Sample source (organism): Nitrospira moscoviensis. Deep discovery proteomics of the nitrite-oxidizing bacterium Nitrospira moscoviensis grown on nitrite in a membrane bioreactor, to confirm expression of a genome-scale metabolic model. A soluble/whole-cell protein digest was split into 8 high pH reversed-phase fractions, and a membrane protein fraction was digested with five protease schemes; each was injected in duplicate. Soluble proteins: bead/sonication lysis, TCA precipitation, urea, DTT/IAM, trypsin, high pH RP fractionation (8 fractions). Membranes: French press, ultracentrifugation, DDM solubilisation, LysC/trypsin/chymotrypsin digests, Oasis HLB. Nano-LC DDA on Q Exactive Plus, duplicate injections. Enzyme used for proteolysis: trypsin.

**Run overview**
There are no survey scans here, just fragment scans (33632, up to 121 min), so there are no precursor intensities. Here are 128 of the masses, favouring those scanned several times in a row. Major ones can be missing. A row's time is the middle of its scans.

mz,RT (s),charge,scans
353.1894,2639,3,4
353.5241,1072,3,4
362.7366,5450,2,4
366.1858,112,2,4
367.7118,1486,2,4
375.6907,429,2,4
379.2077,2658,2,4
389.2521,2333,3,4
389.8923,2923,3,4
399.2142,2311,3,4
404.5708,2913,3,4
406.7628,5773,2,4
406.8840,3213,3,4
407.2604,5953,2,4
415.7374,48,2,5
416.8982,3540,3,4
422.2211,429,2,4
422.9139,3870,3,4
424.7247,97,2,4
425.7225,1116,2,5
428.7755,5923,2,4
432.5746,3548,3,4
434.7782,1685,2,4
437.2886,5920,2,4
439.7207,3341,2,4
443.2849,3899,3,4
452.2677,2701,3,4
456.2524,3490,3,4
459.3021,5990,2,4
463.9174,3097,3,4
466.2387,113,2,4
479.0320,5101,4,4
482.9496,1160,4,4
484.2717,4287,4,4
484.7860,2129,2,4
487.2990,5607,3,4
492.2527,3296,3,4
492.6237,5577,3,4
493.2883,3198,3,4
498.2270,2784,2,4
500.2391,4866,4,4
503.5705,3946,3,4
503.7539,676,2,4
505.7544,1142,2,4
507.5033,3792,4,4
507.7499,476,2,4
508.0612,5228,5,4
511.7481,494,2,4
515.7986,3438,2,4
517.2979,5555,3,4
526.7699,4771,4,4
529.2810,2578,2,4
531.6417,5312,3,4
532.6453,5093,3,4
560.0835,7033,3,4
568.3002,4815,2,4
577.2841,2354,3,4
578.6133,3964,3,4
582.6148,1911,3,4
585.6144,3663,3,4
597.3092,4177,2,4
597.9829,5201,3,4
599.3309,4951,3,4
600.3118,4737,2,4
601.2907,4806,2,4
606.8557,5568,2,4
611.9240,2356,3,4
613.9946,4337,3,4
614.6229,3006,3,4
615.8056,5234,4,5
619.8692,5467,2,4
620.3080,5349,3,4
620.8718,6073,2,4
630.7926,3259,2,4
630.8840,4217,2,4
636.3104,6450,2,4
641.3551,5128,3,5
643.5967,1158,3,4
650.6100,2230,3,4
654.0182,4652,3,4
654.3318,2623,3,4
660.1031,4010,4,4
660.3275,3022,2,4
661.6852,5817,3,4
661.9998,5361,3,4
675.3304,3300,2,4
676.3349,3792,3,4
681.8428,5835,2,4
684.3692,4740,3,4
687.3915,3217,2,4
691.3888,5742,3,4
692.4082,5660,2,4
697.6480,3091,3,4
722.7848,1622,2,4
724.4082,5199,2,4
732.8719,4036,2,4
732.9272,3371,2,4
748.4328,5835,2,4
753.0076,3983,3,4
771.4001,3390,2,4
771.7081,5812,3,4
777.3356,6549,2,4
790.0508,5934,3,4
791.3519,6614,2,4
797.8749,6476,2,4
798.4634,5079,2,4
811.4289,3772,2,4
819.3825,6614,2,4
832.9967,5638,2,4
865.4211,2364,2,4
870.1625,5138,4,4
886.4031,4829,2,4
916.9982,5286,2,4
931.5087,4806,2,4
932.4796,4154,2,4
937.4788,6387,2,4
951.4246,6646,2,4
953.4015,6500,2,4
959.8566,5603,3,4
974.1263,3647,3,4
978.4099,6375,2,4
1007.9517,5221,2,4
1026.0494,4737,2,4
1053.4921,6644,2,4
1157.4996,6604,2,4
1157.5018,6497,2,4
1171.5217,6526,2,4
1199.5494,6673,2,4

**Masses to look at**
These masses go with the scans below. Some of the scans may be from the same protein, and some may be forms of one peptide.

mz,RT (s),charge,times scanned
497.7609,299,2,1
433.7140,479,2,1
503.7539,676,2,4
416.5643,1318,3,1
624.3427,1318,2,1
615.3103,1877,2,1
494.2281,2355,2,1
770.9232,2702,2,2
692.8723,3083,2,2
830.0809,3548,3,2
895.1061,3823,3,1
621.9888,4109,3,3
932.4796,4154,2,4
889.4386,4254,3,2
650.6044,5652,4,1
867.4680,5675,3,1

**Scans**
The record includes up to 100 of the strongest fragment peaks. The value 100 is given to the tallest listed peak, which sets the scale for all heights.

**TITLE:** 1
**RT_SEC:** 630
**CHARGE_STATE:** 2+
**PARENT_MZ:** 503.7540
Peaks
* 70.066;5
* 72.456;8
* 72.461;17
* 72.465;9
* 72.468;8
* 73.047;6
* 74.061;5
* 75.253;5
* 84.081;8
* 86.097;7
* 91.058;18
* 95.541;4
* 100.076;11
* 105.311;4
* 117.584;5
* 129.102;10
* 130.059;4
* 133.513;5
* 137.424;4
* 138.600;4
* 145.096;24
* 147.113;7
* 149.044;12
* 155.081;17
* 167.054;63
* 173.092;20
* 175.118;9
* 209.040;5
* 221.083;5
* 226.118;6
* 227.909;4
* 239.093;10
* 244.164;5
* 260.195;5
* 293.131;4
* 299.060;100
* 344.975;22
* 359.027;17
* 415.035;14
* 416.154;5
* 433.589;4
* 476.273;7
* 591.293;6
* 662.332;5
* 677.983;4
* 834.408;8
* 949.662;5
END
Peaks accounted for: 74.061 = Imm-T, 84.081 = Imm-K-NH3, 86.097 = Imm-L/I, 129.102 = y1-H2O, 145.096 = a2, 147.113 = y1, 155.081 = b2-H2O, 173.092 = b2, 226.118 = b3-H2O, 260.195 = y2, 476.273 = y4, 591.293 = y5, 662.332 = y6, 834.408 = y8
Best candidate: ATATADSELK (confident, 99%)
Source protein: Uncharacterized protein (NITMOv2_3645, A0A0K2GHE7)

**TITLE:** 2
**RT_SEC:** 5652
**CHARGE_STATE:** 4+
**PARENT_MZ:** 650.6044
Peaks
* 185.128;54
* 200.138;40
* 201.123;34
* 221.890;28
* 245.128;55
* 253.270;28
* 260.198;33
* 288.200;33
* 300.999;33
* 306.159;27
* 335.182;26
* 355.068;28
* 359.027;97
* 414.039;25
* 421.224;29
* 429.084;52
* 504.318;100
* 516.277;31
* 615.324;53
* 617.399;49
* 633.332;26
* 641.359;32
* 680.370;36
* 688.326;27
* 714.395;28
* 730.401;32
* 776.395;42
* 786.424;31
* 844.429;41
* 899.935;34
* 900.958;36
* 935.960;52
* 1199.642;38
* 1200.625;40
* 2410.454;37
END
Peaks accounted for: 185.128 = b2, 260.198 = y2, 504.318 = y4, 617.399 = y5, 786.424 = y14++, 1199.642 = y21-NH3++
Best candidate: LAQDRPSLFITHNGLGFDLPFIK (possible, 60%)
Source protein: Predicted 3'-5' exonuclease PolB-like domain-containing protein (NITMOv2_2313, A0A0K2GCQ3), if the peptide is right

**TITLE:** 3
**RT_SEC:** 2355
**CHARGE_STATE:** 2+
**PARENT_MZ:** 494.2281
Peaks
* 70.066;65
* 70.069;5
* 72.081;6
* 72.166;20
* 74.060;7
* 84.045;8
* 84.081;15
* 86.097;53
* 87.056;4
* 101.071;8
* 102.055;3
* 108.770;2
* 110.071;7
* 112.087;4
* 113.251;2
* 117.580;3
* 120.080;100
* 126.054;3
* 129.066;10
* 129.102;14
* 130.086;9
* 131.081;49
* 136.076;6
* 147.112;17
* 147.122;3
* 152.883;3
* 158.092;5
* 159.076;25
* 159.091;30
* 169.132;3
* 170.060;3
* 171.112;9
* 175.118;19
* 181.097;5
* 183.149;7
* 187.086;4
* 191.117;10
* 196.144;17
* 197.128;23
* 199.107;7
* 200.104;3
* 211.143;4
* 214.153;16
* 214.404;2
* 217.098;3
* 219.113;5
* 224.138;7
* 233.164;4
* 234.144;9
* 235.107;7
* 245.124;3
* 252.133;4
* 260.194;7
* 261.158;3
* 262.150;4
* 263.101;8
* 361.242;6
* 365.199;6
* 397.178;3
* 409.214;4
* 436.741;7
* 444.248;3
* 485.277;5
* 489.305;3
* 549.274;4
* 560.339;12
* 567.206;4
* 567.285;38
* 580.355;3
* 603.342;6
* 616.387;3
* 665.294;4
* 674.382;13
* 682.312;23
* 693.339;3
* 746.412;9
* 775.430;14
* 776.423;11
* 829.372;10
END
Peaks accounted for: 74.060 = Imm-T, 112.087 = Imm-R-NH3, 120.080 = Imm-F, 131.081 = a2, 158.092 = y1-NH3, 159.076 = b2, 175.118 = y1, 245.124 = y2-NH3, 262.150 = y2, 409.214 = y3, 549.274 = y5-H2O, 567.285 = y5, 665.294 = y6-NH3, 682.312 = y6, 829.372 = y7
Best candidate: SAFDGTFSR (confident, 99%)
Source protein: Predicted 3'-5' exonuclease PolB-like domain-containing protein (NITMOv2_2313, A0A0K2GCQ3)

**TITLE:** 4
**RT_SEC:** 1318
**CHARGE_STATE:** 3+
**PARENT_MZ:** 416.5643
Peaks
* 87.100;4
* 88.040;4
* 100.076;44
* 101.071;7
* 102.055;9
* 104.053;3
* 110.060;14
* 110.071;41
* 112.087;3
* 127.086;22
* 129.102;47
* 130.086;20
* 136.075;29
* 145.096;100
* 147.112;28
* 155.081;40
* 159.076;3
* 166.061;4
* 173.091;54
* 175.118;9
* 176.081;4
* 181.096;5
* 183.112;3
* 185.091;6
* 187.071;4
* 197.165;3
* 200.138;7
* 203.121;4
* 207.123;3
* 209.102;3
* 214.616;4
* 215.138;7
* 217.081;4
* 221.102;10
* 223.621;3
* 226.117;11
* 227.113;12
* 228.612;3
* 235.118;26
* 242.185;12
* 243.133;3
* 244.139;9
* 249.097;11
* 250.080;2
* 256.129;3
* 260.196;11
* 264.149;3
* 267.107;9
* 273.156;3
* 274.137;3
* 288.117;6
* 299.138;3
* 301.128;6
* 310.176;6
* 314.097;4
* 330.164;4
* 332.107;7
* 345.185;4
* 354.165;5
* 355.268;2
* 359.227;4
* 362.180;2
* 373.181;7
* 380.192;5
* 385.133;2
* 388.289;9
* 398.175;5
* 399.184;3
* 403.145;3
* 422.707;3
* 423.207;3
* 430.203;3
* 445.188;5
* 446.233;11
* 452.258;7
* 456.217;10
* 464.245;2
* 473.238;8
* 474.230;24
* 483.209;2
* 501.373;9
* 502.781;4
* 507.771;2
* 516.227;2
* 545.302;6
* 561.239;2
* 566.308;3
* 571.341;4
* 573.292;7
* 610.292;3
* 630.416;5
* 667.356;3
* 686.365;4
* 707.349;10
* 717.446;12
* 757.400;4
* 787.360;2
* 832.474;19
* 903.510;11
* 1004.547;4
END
Compared with scan 1, the neutral mass is about 241.18 Da heavier. Shared peaks include scan 1's b2, y1 and y2. Moved by the same mass: that scan's y4 to 717.446 (y6 here), y5 to 832.474 (y7 here), y6 to 903.510 (y8 here).
Peaks accounted for: 88.040 = Imm-D, 102.055 = Imm-E, 129.102 = y1-H2O, 130.086 = y1-NH3, 145.096 = a2, 147.112 = y1, 155.081 = b2-H2O, 173.091 = b2, 226.117 = b3-H2O, 242.185 = y2-H2O, 256.129 = internal TAT-H2O, 260.196 = y2, 274.137 = internal TAT, 288.117 = internal TAD, 314.097 = internal DSE-H2O, 330.164 = internal SEL, 332.107 = internal DSE, 355.268 = internal LKI, 359.227 = y6++, 388.289 = y3, 403.145 = internal ADSE, 445.188 = internal DSEL, 452.258 = y8++, 501.373 = y4, 502.781 = y9++, 630.416 = y5, 717.446 = y6, 832.474 = y7, 903.510 = y8
Best candidate: ATATADSELKIK (confident, 99%)
Source protein: Uncharacterized protein (NITMOv2_3645, A0A0K2GHE7)
Another precursor seems to contribute: SRETVIEHPHYYK, charge 4, m/z 415.46; its peaks: 244.139 = b2, 310.176 = y2, 373.181 = b3, 473.238 = y3, 474.230 = b4, 573.292 = b5, 610.292 = y4, 707.349 = y5

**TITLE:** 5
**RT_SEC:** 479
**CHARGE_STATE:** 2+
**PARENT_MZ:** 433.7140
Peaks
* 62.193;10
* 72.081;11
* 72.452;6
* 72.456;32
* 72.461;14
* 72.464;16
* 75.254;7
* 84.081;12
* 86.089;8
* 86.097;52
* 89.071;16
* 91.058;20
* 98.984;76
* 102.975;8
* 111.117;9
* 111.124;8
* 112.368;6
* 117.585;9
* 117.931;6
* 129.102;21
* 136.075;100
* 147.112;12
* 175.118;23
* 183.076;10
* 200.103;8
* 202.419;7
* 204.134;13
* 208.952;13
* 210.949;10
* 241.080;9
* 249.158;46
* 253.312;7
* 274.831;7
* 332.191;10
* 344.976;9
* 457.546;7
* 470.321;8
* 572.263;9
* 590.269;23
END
Peaks accounted for: 84.081 = Imm-K-NH3, 86.097 = Imm-L/I, 129.102 = y1-H2O, 136.075 = Imm-Y, 147.112 = y1, 204.134 = y2, 249.158 = a2, 332.191 = y3, 572.263 = y5-H2O, 590.269 = y5
Best candidate: YIEEQGK (probable, 95%)
Source protein: K(+)-insensitive pyrophosphate-energized proton pump (hppA, A0A0K2GGC2)

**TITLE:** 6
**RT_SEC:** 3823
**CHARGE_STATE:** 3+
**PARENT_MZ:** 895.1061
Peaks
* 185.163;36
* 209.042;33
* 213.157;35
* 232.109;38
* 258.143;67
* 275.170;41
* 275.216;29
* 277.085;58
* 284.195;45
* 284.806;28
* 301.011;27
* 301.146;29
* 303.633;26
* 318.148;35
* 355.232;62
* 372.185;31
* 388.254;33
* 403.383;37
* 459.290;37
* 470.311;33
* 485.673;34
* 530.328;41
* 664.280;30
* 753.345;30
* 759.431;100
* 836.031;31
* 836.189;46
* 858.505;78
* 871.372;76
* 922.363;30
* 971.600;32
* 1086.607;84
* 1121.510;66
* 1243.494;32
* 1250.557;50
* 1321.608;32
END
Peaks accounted for: 258.143 = y2-NH3, 275.170 = y2, 318.148 = b3, 372.185 = internal TQAA, 388.254 = y3, 459.290 = y4, 530.328 = y5, 759.431 = y7, 858.505 = y8, 1086.607 = y10
Best candidate: GIM(ox)EGTGKPEYGTC(cam)VDIVTQAAIQK picked at isotope +1 (probable, 90%)
Source protein: K(+)-insensitive pyrophosphate-energized proton pump (hppA, A0A0K2GGC2)

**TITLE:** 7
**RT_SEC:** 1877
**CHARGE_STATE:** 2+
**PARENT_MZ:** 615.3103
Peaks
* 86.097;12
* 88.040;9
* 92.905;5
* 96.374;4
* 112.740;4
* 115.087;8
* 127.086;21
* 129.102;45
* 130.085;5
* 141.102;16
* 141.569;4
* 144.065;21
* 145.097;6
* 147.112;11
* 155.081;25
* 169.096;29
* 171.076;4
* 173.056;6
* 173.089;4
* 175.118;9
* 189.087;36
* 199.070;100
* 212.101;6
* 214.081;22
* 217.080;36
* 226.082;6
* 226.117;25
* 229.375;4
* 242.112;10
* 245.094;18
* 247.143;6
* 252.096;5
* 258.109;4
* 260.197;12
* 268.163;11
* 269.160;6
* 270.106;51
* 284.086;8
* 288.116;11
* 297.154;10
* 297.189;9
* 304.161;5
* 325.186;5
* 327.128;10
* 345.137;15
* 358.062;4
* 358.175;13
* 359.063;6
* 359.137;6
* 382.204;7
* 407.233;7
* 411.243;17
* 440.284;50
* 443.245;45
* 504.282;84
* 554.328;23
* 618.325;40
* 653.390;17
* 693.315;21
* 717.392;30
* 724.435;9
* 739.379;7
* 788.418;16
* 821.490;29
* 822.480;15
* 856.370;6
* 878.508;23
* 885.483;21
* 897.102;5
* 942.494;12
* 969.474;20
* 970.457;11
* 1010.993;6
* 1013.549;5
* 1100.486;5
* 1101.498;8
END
Peaks accounted for: 86.097 = Imm-L/I, 88.040 = a1, 127.086 = internal GP-CO, 129.102 = y1-H2O, 130.085 = y1-NH3, 141.102 = internal PA-CO, 147.112 = y1, 155.081 = internal GP, 169.096 = internal PA, 189.087 = a2, 199.070 = b2-H2O, 212.101 = internal NP, 217.080 = b2, 226.117 = internal AGP, 245.094 = internal PM(ox), 260.197 = y2, 268.163 = internal PAV, 270.106 = b3-H2O, 288.116 = b3, 297.154 = internal AGPA, 325.186 = internal GPAV, 327.128 = b4-H2O, 345.137 = b4, 358.175 = internal PM(ox)I, 359.137 = internal NPM(ox), 382.204 = internal PAVN, 407.233 = y3, 411.243 = y8-CH4SO++, 440.284 = y4-CH4SO, 443.245 = y8++, 504.282 = y4, 554.328 = y5-CH4SO, 618.325 = y5, 653.390 = y6-CH4SO, 717.392 = y6, 724.435 = y7-CH4SO, 788.418 = y7, 878.508 = y9-CH4SO, 885.483 = y8, 942.494 = y9, 1013.549 = y10
Best candidate: DTAGPAVNPM(ox)IK (confident, 99%)
Source protein: K(+)-insensitive pyrophosphate-energized proton pump (hppA, A0A0K2GGC2)

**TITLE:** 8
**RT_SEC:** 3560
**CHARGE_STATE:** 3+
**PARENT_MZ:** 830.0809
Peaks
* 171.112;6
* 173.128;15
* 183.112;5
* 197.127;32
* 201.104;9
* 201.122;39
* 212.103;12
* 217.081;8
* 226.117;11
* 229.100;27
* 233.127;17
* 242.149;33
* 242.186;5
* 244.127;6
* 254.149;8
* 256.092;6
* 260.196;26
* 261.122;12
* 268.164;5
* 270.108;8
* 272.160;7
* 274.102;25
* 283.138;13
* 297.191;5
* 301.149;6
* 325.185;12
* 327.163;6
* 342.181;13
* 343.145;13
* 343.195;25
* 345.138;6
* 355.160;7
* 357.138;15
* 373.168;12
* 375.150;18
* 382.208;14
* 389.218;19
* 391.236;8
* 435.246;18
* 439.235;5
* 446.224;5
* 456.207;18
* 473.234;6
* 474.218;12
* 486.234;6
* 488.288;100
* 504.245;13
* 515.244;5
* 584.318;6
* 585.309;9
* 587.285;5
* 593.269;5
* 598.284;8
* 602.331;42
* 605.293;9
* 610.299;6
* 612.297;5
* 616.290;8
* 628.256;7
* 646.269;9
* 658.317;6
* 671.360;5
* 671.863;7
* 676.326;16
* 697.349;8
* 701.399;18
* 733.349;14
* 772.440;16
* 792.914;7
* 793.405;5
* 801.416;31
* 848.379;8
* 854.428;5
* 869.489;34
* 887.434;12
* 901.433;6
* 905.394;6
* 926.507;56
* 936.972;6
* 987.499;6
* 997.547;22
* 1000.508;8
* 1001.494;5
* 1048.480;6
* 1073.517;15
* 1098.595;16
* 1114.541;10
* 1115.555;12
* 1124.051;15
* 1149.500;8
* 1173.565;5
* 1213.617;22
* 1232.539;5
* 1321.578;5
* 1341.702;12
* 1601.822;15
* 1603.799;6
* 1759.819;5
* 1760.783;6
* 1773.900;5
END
Peaks accounted for: 171.112 = internal AV, 173.128 = internal VT-CO, 183.112 = internal VT-H2O, 201.104 = internal PM-CO, 201.122 = internal VT, 212.103 = internal NP, 217.081 = internal DT, 226.117 = internal AGP, 229.100 = internal PM, 233.127 = internal PY-CO, 242.149 = b3, 242.186 = y2-H2O, 244.127 = internal KD, 254.149 = internal AVT-H2O, 256.092 = internal TGD-H2O, 260.196 = y2, 261.122 = internal PY, 268.164 = internal PAV, 270.108 = internal GDP, 272.160 = internal AVT, 274.102 = internal TGD, 325.185 = b4-H2O, 327.163 = internal TAGP, 342.181 = internal PMI, 343.195 = b4, 345.138 = internal DTAG, 373.168 = internal VTGD, 375.150 = internal TGDT, 382.208 = b5-H2O, 389.218 = internal PYK, 391.236 = y3, 435.246 = y8++, 488.288 = y4, 504.245 = internal DPYK, 515.244 = b6, 585.309 = y5-NH3, 598.284 = b7-H2O, 602.331 = y5, 605.293 = internal PYKDT, 610.299 = internal PAVNPM, 616.290 = b7, 671.360 = y13++, 671.863 = y13++ iso1, 676.326 = internal PYKDTA, 697.349 = b8-H2O, 701.399 = y6, 772.440 = y7, 792.914 = y15-NH3++, 801.416 = y15++, 869.489 = y8, 887.434 = y17++, 926.507 = y9, 936.972 = y18++, 987.499 = y19++, 997.547 = y10, 1073.517 = y21++, 1098.595 = y11, 1124.051 = y22++, 1173.565 = y23++, 1213.617 = y12, 1341.702 = y13, 1601.822 = y15, 1773.900 = y17
Best candidate: AAVTGDTVGDPYKDTAGPAVNPMIK (confident, 99%)
Source protein: K(+)-insensitive pyrophosphate-energized proton pump (hppA, A0A0K2GGC2)

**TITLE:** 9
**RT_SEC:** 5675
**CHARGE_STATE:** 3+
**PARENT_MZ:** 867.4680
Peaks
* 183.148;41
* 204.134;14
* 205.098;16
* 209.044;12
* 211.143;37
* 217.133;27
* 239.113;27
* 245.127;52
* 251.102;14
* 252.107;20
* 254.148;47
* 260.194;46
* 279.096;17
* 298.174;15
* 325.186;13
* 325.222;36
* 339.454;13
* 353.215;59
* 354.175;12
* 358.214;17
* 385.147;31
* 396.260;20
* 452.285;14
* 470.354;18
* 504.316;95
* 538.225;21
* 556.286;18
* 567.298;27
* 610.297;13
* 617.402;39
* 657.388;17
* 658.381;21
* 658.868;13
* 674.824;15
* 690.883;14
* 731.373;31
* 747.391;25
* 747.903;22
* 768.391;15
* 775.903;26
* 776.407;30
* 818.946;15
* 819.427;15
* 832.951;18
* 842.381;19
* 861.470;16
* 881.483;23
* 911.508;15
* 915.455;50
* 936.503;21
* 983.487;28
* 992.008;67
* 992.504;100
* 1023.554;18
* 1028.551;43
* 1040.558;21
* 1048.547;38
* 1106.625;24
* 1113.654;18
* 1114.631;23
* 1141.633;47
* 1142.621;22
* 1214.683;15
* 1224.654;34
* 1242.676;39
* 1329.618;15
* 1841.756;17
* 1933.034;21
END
Peaks accounted for: 204.134 = y3++, 260.194 = y2, 298.174 = internal PSL, 358.214 = internal LPF, 504.316 = y4, 567.298 = b5-NH3, 617.402 = y5, 747.391 = b13++, 768.391 = b7, 775.903 = b14++, 776.407 = b14++ iso1, 861.470 = parent-NH3+++, 881.483 = b8, 936.503 = y8, 983.487 = b18-NH3++, 992.008 = b18++, 992.504 = b18++ iso1, 1028.551 = b9, 1048.547 = b19++, 1106.625 = y10, 1141.633 = b10, 1214.683 = a11, 1224.654 = b11-H2O, 1242.676 = b11
Best candidate: LAQDRPSLFITHNGLGFDLPFIK picked at isotope +1 (confident, 99%)
Source protein: Predicted 3'-5' exonuclease PolB-like domain-containing protein (NITMOv2_2313, A0A0K2GCQ3)

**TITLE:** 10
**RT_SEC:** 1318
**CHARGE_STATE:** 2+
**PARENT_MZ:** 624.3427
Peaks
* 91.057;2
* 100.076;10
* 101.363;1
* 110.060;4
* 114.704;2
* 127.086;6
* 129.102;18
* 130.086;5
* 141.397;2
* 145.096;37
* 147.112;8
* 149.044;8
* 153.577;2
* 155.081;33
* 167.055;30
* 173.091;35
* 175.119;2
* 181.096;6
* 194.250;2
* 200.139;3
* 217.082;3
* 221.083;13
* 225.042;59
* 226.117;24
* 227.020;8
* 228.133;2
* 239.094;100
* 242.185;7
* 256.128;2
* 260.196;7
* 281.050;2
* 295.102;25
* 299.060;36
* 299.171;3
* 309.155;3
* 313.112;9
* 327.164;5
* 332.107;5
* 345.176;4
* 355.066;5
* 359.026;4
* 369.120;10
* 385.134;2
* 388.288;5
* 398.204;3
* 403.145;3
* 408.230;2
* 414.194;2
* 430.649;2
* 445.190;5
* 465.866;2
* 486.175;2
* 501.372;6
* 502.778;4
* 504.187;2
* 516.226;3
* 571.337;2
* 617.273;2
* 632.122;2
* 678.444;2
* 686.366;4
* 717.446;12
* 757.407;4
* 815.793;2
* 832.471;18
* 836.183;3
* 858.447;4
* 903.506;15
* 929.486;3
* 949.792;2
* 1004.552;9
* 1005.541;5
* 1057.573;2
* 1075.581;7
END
Same neutral mass as scan 4, in a different charge state and at about the same time. Shared peaks include scan 4's y1, y2, y3, y4, y6, y7, y8 and y9++.
Peaks accounted for: 129.102 = y1-H2O, 130.086 = y1-NH3, 145.096 = a2, 147.112 = y1, 155.081 = b2-H2O, 173.091 = b2, 226.117 = b3-H2O, 242.185 = y2-H2O, 260.196 = y2, 327.164 = b4-H2O, 332.107 = internal DSE, 345.176 = b4, 388.288 = y3, 398.204 = b5-H2O, 403.145 = internal ADSE, 408.230 = y7-NH3++, 445.190 = internal DSEL, 501.372 = y4, 502.778 = y9++, 717.446 = y6, 832.471 = y7, 903.506 = y8, 1004.552 = y9, 1057.573 = y10-H2O, 1075.581 = y10
Best candidate: ATATADSELKIK (confident, 99%)
Source protein: Uncharacterized protein (NITMOv2_3645, A0A0K2GHE7)

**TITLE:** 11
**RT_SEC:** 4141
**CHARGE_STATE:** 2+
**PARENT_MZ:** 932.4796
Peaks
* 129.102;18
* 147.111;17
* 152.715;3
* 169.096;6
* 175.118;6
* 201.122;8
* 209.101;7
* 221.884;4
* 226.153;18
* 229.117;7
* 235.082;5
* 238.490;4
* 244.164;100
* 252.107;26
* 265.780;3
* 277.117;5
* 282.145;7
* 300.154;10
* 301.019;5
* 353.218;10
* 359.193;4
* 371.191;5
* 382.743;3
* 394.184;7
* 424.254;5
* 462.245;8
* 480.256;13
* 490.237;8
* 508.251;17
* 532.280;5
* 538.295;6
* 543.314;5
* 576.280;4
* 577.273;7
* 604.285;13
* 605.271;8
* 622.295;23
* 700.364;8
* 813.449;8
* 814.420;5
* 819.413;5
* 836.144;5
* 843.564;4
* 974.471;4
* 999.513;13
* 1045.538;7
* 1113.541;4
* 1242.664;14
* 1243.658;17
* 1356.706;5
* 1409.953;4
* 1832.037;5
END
Peaks accounted for: 129.102 = y1-H2O, 147.111 = y1, 169.096 = internal PA, 201.122 = a2, 209.101 = internal AH, 226.153 = y2-H2O, 229.117 = b2, 244.164 = y2, 252.107 = internal HN, 277.117 = internal FE, 282.145 = b3-H2O, 300.154 = b3, 353.218 = internal PALA, 359.193 = y3, 371.191 = b4, 394.184 = internal AAHN, 424.254 = internal PALAA, 480.256 = a5, 490.237 = b5-H2O, 508.251 = b5, 543.314 = y5, 604.285 = b6-H2O, 605.271 = b6-NH3, 622.295 = b6, 819.413 = y7, 1045.538 = b11, 1242.664 = y12, 1243.658 = y12 iso1, 1356.706 = y13
Best candidate: EVAAHNPALAAFELADPK (confident, 99%)
Source protein: K(+)-insensitive pyrophosphate-energized proton pump (hppA, A0A0K2GGC2)

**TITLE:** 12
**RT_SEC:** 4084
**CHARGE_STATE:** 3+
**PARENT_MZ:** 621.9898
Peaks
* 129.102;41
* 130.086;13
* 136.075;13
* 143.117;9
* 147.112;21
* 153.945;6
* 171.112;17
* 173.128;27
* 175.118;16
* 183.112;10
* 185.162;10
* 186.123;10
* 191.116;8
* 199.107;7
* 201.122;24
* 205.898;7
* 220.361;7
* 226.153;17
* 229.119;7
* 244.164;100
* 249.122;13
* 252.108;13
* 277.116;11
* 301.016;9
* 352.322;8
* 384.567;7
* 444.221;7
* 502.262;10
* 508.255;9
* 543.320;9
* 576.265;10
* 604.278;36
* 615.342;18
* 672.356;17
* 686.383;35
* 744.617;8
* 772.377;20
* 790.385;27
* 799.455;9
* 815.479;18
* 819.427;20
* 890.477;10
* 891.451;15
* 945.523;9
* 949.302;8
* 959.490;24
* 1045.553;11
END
The same neutral mass as scan 11, in a different charge state. Recurring here: that scan's b2, b5, b11, y1, y2, y5 and y7.
Peaks accounted for: 129.102 = y1-H2O, 130.086 = y1-NH3, 143.117 = internal VA-CO, 147.112 = y1, 171.112 = internal VA, 201.122 = a2, 226.153 = y2-H2O, 229.119 = b2, 244.164 = y2, 249.122 = internal FE-CO, 252.108 = internal HN, 277.116 = internal FE, 508.255 = b5, 543.320 = y5, 604.278 = b6-H2O, 672.356 = y6, 772.377 = b8-H2O, 790.385 = b8, 819.427 = y7, 890.477 = y8, 1045.553 = b11
Best candidate: EVAAHNPALAAFELADPK (confident, 99%)
Source protein: K(+)-insensitive pyrophosphate-energized proton pump (hppA, A0A0K2GGC2)

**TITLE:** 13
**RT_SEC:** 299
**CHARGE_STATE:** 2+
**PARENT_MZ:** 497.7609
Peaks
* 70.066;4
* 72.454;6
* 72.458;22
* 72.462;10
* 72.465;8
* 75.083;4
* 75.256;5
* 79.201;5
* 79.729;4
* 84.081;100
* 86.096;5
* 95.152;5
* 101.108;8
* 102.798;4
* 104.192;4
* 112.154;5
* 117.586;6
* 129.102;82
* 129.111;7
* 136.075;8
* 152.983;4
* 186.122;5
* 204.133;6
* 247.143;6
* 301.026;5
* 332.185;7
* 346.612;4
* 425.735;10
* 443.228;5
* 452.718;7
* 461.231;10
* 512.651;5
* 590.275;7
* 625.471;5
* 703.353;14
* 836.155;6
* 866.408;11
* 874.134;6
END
Peaks accounted for: 84.081 = Imm-K-NH3, 86.096 = Imm-L/I, 101.108 = a1, 129.102 = y1-H2O, 136.075 = Imm-Y, 186.122 = y2-H2O, 204.133 = y2, 443.228 = y4-H2O, 461.231 = y4, 590.275 = y5, 703.353 = y6
Best candidate: KYIEEQGK (probable, 90%)
Source protein: K(+)-insensitive pyrophosphate-energized proton pump (hppA, A0A0K2GGC2)

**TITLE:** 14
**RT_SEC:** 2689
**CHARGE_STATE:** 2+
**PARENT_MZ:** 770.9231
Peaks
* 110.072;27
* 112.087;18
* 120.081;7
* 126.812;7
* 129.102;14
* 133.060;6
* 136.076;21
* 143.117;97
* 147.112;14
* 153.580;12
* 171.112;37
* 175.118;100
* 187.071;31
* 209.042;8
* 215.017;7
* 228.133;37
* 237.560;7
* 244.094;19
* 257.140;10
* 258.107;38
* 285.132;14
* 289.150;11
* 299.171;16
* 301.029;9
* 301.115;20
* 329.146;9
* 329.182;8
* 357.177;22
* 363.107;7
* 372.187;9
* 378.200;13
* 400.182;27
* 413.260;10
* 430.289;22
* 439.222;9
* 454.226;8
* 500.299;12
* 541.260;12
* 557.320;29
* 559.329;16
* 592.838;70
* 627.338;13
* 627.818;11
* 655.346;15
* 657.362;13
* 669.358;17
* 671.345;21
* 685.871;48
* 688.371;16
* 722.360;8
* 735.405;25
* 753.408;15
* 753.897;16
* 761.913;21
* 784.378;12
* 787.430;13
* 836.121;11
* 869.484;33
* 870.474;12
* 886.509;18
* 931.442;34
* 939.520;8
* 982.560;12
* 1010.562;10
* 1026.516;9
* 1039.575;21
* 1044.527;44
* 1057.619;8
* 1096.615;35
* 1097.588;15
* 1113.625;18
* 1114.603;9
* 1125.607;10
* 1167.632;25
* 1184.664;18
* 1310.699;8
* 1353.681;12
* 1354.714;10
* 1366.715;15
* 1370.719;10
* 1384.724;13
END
Peaks accounted for: 112.087 = Imm-R-NH3, 143.117 = a2, 171.112 = b2, 175.118 = y1, 187.071 = internal GE, 228.133 = b3, 258.107 = internal GEA, 299.171 = internal AGGL, 329.182 = a4, 357.177 = b4, 413.260 = y3-NH3, 430.289 = y3, 500.299 = y8++, 557.320 = y10++, 559.329 = y4, 592.838 = y11++, 655.346 = b8, 657.362 = y12++, 671.345 = y5-NH3, 685.871 = y13++, 688.371 = y5, 735.405 = y14++, 761.913 = parent-H2O++, 787.430 = y6, 869.484 = y7-NH3, 886.509 = y7, 982.560 = y8-NH3, 1039.575 = y9-NH3, 1096.615 = y10-NH3, 1113.625 = y10, 1167.632 = y11-NH3, 1184.664 = y11, 1366.715 = b14, 1370.719 = y13
Best candidate: AVGEAGGLVVEEVRR (confident, 99%)
Source protein: K(+)-insensitive pyrophosphate-energized proton pump (hppA, A0A0K2GGC2)
Another precursor seems to contribute: VGDQVLFDKYSGSK, charge 2, m/z 771.89; its peaks: 147.112 = y1, 378.200 = y4, 400.182 = b4, 541.260 = y5, 669.358 = y6, 784.378 = y7, 1044.527 = y9

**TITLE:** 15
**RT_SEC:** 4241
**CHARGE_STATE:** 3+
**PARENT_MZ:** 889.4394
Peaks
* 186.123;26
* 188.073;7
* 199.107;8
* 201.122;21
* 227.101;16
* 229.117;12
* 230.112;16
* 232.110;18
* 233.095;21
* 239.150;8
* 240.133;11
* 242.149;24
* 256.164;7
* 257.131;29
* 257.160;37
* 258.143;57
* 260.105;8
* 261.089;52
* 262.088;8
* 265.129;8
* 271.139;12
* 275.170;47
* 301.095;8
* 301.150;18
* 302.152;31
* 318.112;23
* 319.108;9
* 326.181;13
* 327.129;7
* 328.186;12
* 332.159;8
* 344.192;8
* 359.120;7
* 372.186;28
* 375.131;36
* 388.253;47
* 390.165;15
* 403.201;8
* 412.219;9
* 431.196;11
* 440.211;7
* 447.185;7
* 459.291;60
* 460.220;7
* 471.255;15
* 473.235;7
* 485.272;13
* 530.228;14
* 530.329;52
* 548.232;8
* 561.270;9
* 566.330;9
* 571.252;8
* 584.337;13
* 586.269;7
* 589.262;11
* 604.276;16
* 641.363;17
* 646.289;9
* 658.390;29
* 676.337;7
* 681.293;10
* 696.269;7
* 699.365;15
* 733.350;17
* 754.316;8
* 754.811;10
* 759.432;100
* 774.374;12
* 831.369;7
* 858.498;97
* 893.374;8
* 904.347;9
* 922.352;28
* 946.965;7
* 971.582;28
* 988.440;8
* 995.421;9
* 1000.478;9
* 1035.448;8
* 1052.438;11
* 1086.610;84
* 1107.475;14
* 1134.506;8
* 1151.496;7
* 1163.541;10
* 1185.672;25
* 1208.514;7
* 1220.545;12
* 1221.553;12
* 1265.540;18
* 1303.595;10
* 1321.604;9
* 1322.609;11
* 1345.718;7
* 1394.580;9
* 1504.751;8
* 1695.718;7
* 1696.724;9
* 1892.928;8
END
Peaks accounted for: 186.123 = internal GK, 199.107 = internal PE-CO, 201.122 = internal VT, 227.101 = internal PE, 229.117 = internal DI, 230.112 = internal TQ, 232.110 = internal C(cam)V-CO, 233.095 = internal ME-CO, 242.149 = internal IQ, 256.164 = internal AAI, 257.160 = y5-NH3++, 258.143 = y2-NH3, 260.105 = internal C(cam)V, 261.089 = internal ME, 271.139 = internal QAA, 275.170 = y2, 301.095 = internal GTC(cam)-H2O, 301.150 = internal TQA, 302.152 = b3, 318.112 = internal MEG, 319.108 = internal GTC(cam), 328.186 = internal VDI, 344.192 = internal GTGK, 372.186 = internal TQAA, 375.131 = internal C(cam)VD, 388.253 = y3, 390.165 = internal PEY, 403.201 = a4, 412.219 = internal GKPE, 431.196 = b4, 447.185 = internal PEYG, 459.291 = y4, 530.329 = y5, 548.232 = internal PEYGT, 561.270 = a6, 571.252 = b6-H2O, 584.337 = y11-H2O++, 589.262 = b6, 641.363 = y6-NH3, 646.289 = b7, 658.390 = y6, 759.432 = y7, 774.374 = b8, 858.498 = y8, 946.965 = y17++, 971.582 = y9, 1000.478 = b10, 1086.610 = y10, 1163.541 = b11, 1185.672 = y11, 1220.545 = b12, 1221.553 = b12 iso1, 1303.595 = b13-H2O, 1321.604 = b13, 1322.609 = b13 iso1, 1345.718 = y12, 1695.718 = b16, 1696.724 = b16 iso1, 1892.928 = y17
Best candidate: GIMEGTGKPEYGTC(cam)VDIVTQAAIQK (confident, 99%)
Source protein: K(+)-insensitive pyrophosphate-energized proton pump (hppA, A0A0K2GGC2)

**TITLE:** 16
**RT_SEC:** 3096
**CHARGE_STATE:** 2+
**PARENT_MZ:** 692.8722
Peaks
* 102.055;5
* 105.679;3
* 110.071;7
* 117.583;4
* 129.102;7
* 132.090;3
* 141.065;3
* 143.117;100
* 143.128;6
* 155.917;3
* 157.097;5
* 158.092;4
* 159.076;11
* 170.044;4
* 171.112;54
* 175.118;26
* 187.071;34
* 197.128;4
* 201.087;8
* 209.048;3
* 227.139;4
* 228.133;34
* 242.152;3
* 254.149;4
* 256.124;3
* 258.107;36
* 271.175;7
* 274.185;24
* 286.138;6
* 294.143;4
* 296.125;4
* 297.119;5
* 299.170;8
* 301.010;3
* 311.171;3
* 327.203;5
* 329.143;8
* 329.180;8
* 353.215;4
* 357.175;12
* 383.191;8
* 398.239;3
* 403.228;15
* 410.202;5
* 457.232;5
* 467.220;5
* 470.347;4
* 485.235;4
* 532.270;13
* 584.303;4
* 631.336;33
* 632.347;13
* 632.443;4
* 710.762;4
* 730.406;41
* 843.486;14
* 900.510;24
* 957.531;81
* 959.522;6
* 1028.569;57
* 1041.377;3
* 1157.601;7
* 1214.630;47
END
Relative to scan 14, the neutral mass is about 156.10 Da lighter. The peaks in common include scan 14's b2, b3, b4 and y1. Shifted by that mass: that scan's y3 to 274.185 (y2 here), y4 to 403.228 (y3 here), y5 to 532.270 (y4 here), y6 to 631.336 (y5 here), y7 to 730.406 (y6 here).
Peaks accounted for: 102.055 = Imm-E, 129.102 = internal VG-CO, 143.117 = a2, 157.097 = internal VG, 158.092 = y1-NH3, 159.076 = internal GE-CO, 171.112 = b2, 175.118 = y1, 187.071 = internal GE, 201.087 = internal EA, 228.133 = b3, 258.107 = internal GEA, 274.185 = y2, 286.138 = internal VGE, 299.170 = internal AGGL, 327.203 = internal GGLV, 329.180 = a4, 357.175 = b4, 403.228 = y3, 410.202 = b5-H2O, 467.220 = b6-H2O, 485.235 = b6, 532.270 = y4, 631.336 = y5, 730.406 = y6, 843.486 = y7, 900.510 = y8, 957.531 = y9, 1028.569 = y10, 1157.601 = y11, 1214.630 = y12
Best candidate: AVGEAGGLVVEEVR (confident, 99%)
Source protein: K(+)-insensitive pyrophosphate-energized proton pump (hppA, A0A0K2GGC2)

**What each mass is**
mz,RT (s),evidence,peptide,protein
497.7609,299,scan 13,KYIEEQGK,hppA
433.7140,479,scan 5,YIEEQGK,hppA
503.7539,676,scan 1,ATATADSELK,Uncharacterized protein (A0A0K2GHE7)
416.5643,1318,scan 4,ATATADSELKIK,Uncharacterized protein (A0A0K2GHE7)
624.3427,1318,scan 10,ATATADSELKIK,Uncharacterized protein (A0A0K2GHE7)
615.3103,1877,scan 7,DTAGPAVNPM(ox)IK,hppA
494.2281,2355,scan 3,SAFDGTFSR,Predicted 3'-5' exonuclease PolB-like domain-containing protein (A0A0K2GCQ3)
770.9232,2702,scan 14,AVGEAGGLVVEEVRR,hppA
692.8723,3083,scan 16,AVGEAGGLVVEEVR,hppA
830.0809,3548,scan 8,AAVTGDTVGDPYKDTAGPAVNPMIK,hppA
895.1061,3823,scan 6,GIM(ox)EGTGKPEYGTC(cam)VDIVTQAAIQK picked at isotope +1,hppA
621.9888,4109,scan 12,EVAAHNPALAAFELADPK,hppA
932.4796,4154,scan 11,EVAAHNPALAAFELADPK,hppA
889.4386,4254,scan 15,GIMEGTGKPEYGTC(cam)VDIVTQAAIQK,hppA
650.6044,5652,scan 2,LAQDRPSLFITHNGLGFDLPFIK (uncertain),"Predicted 3'-5' exonuclease PolB-like domain-containing protein (A0A0K2GCQ3), if the peptide is right"
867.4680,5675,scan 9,LAQDRPSLFITHNGLGFDLPFIK picked at isotope +1,Predicted 3'-5' exonuclease PolB-like domain-containing protein (A0A0K2GCQ3)

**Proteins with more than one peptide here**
- Scans 1, 4 and 10: 2 peptides of Uncharacterized protein (NITMOv2_3645, A0A0K2GHE7). These scans cover residues 2-13 of its 40 residues.
- Scans 3 and 9: 2 peptides of Predicted 3'-5' exonuclease PolB-like domain-containing protein (NITMOv2_2313, A0A0K2GCQ3). These scans cover residues 58-66 and 103-125 of its 237 residues. Scan 2 may belong here too.
- Scans 5, 6, 7, 8, 11, 12, 13, 14, 15 and 16: 8 peptides of K(+)-insensitive pyrophosphate-energized proton pump (hppA, A0A0K2GGC2). These scans cover residues 493-510, 532-546, 553-577, 631-638 and 646-670 of its 685 residues.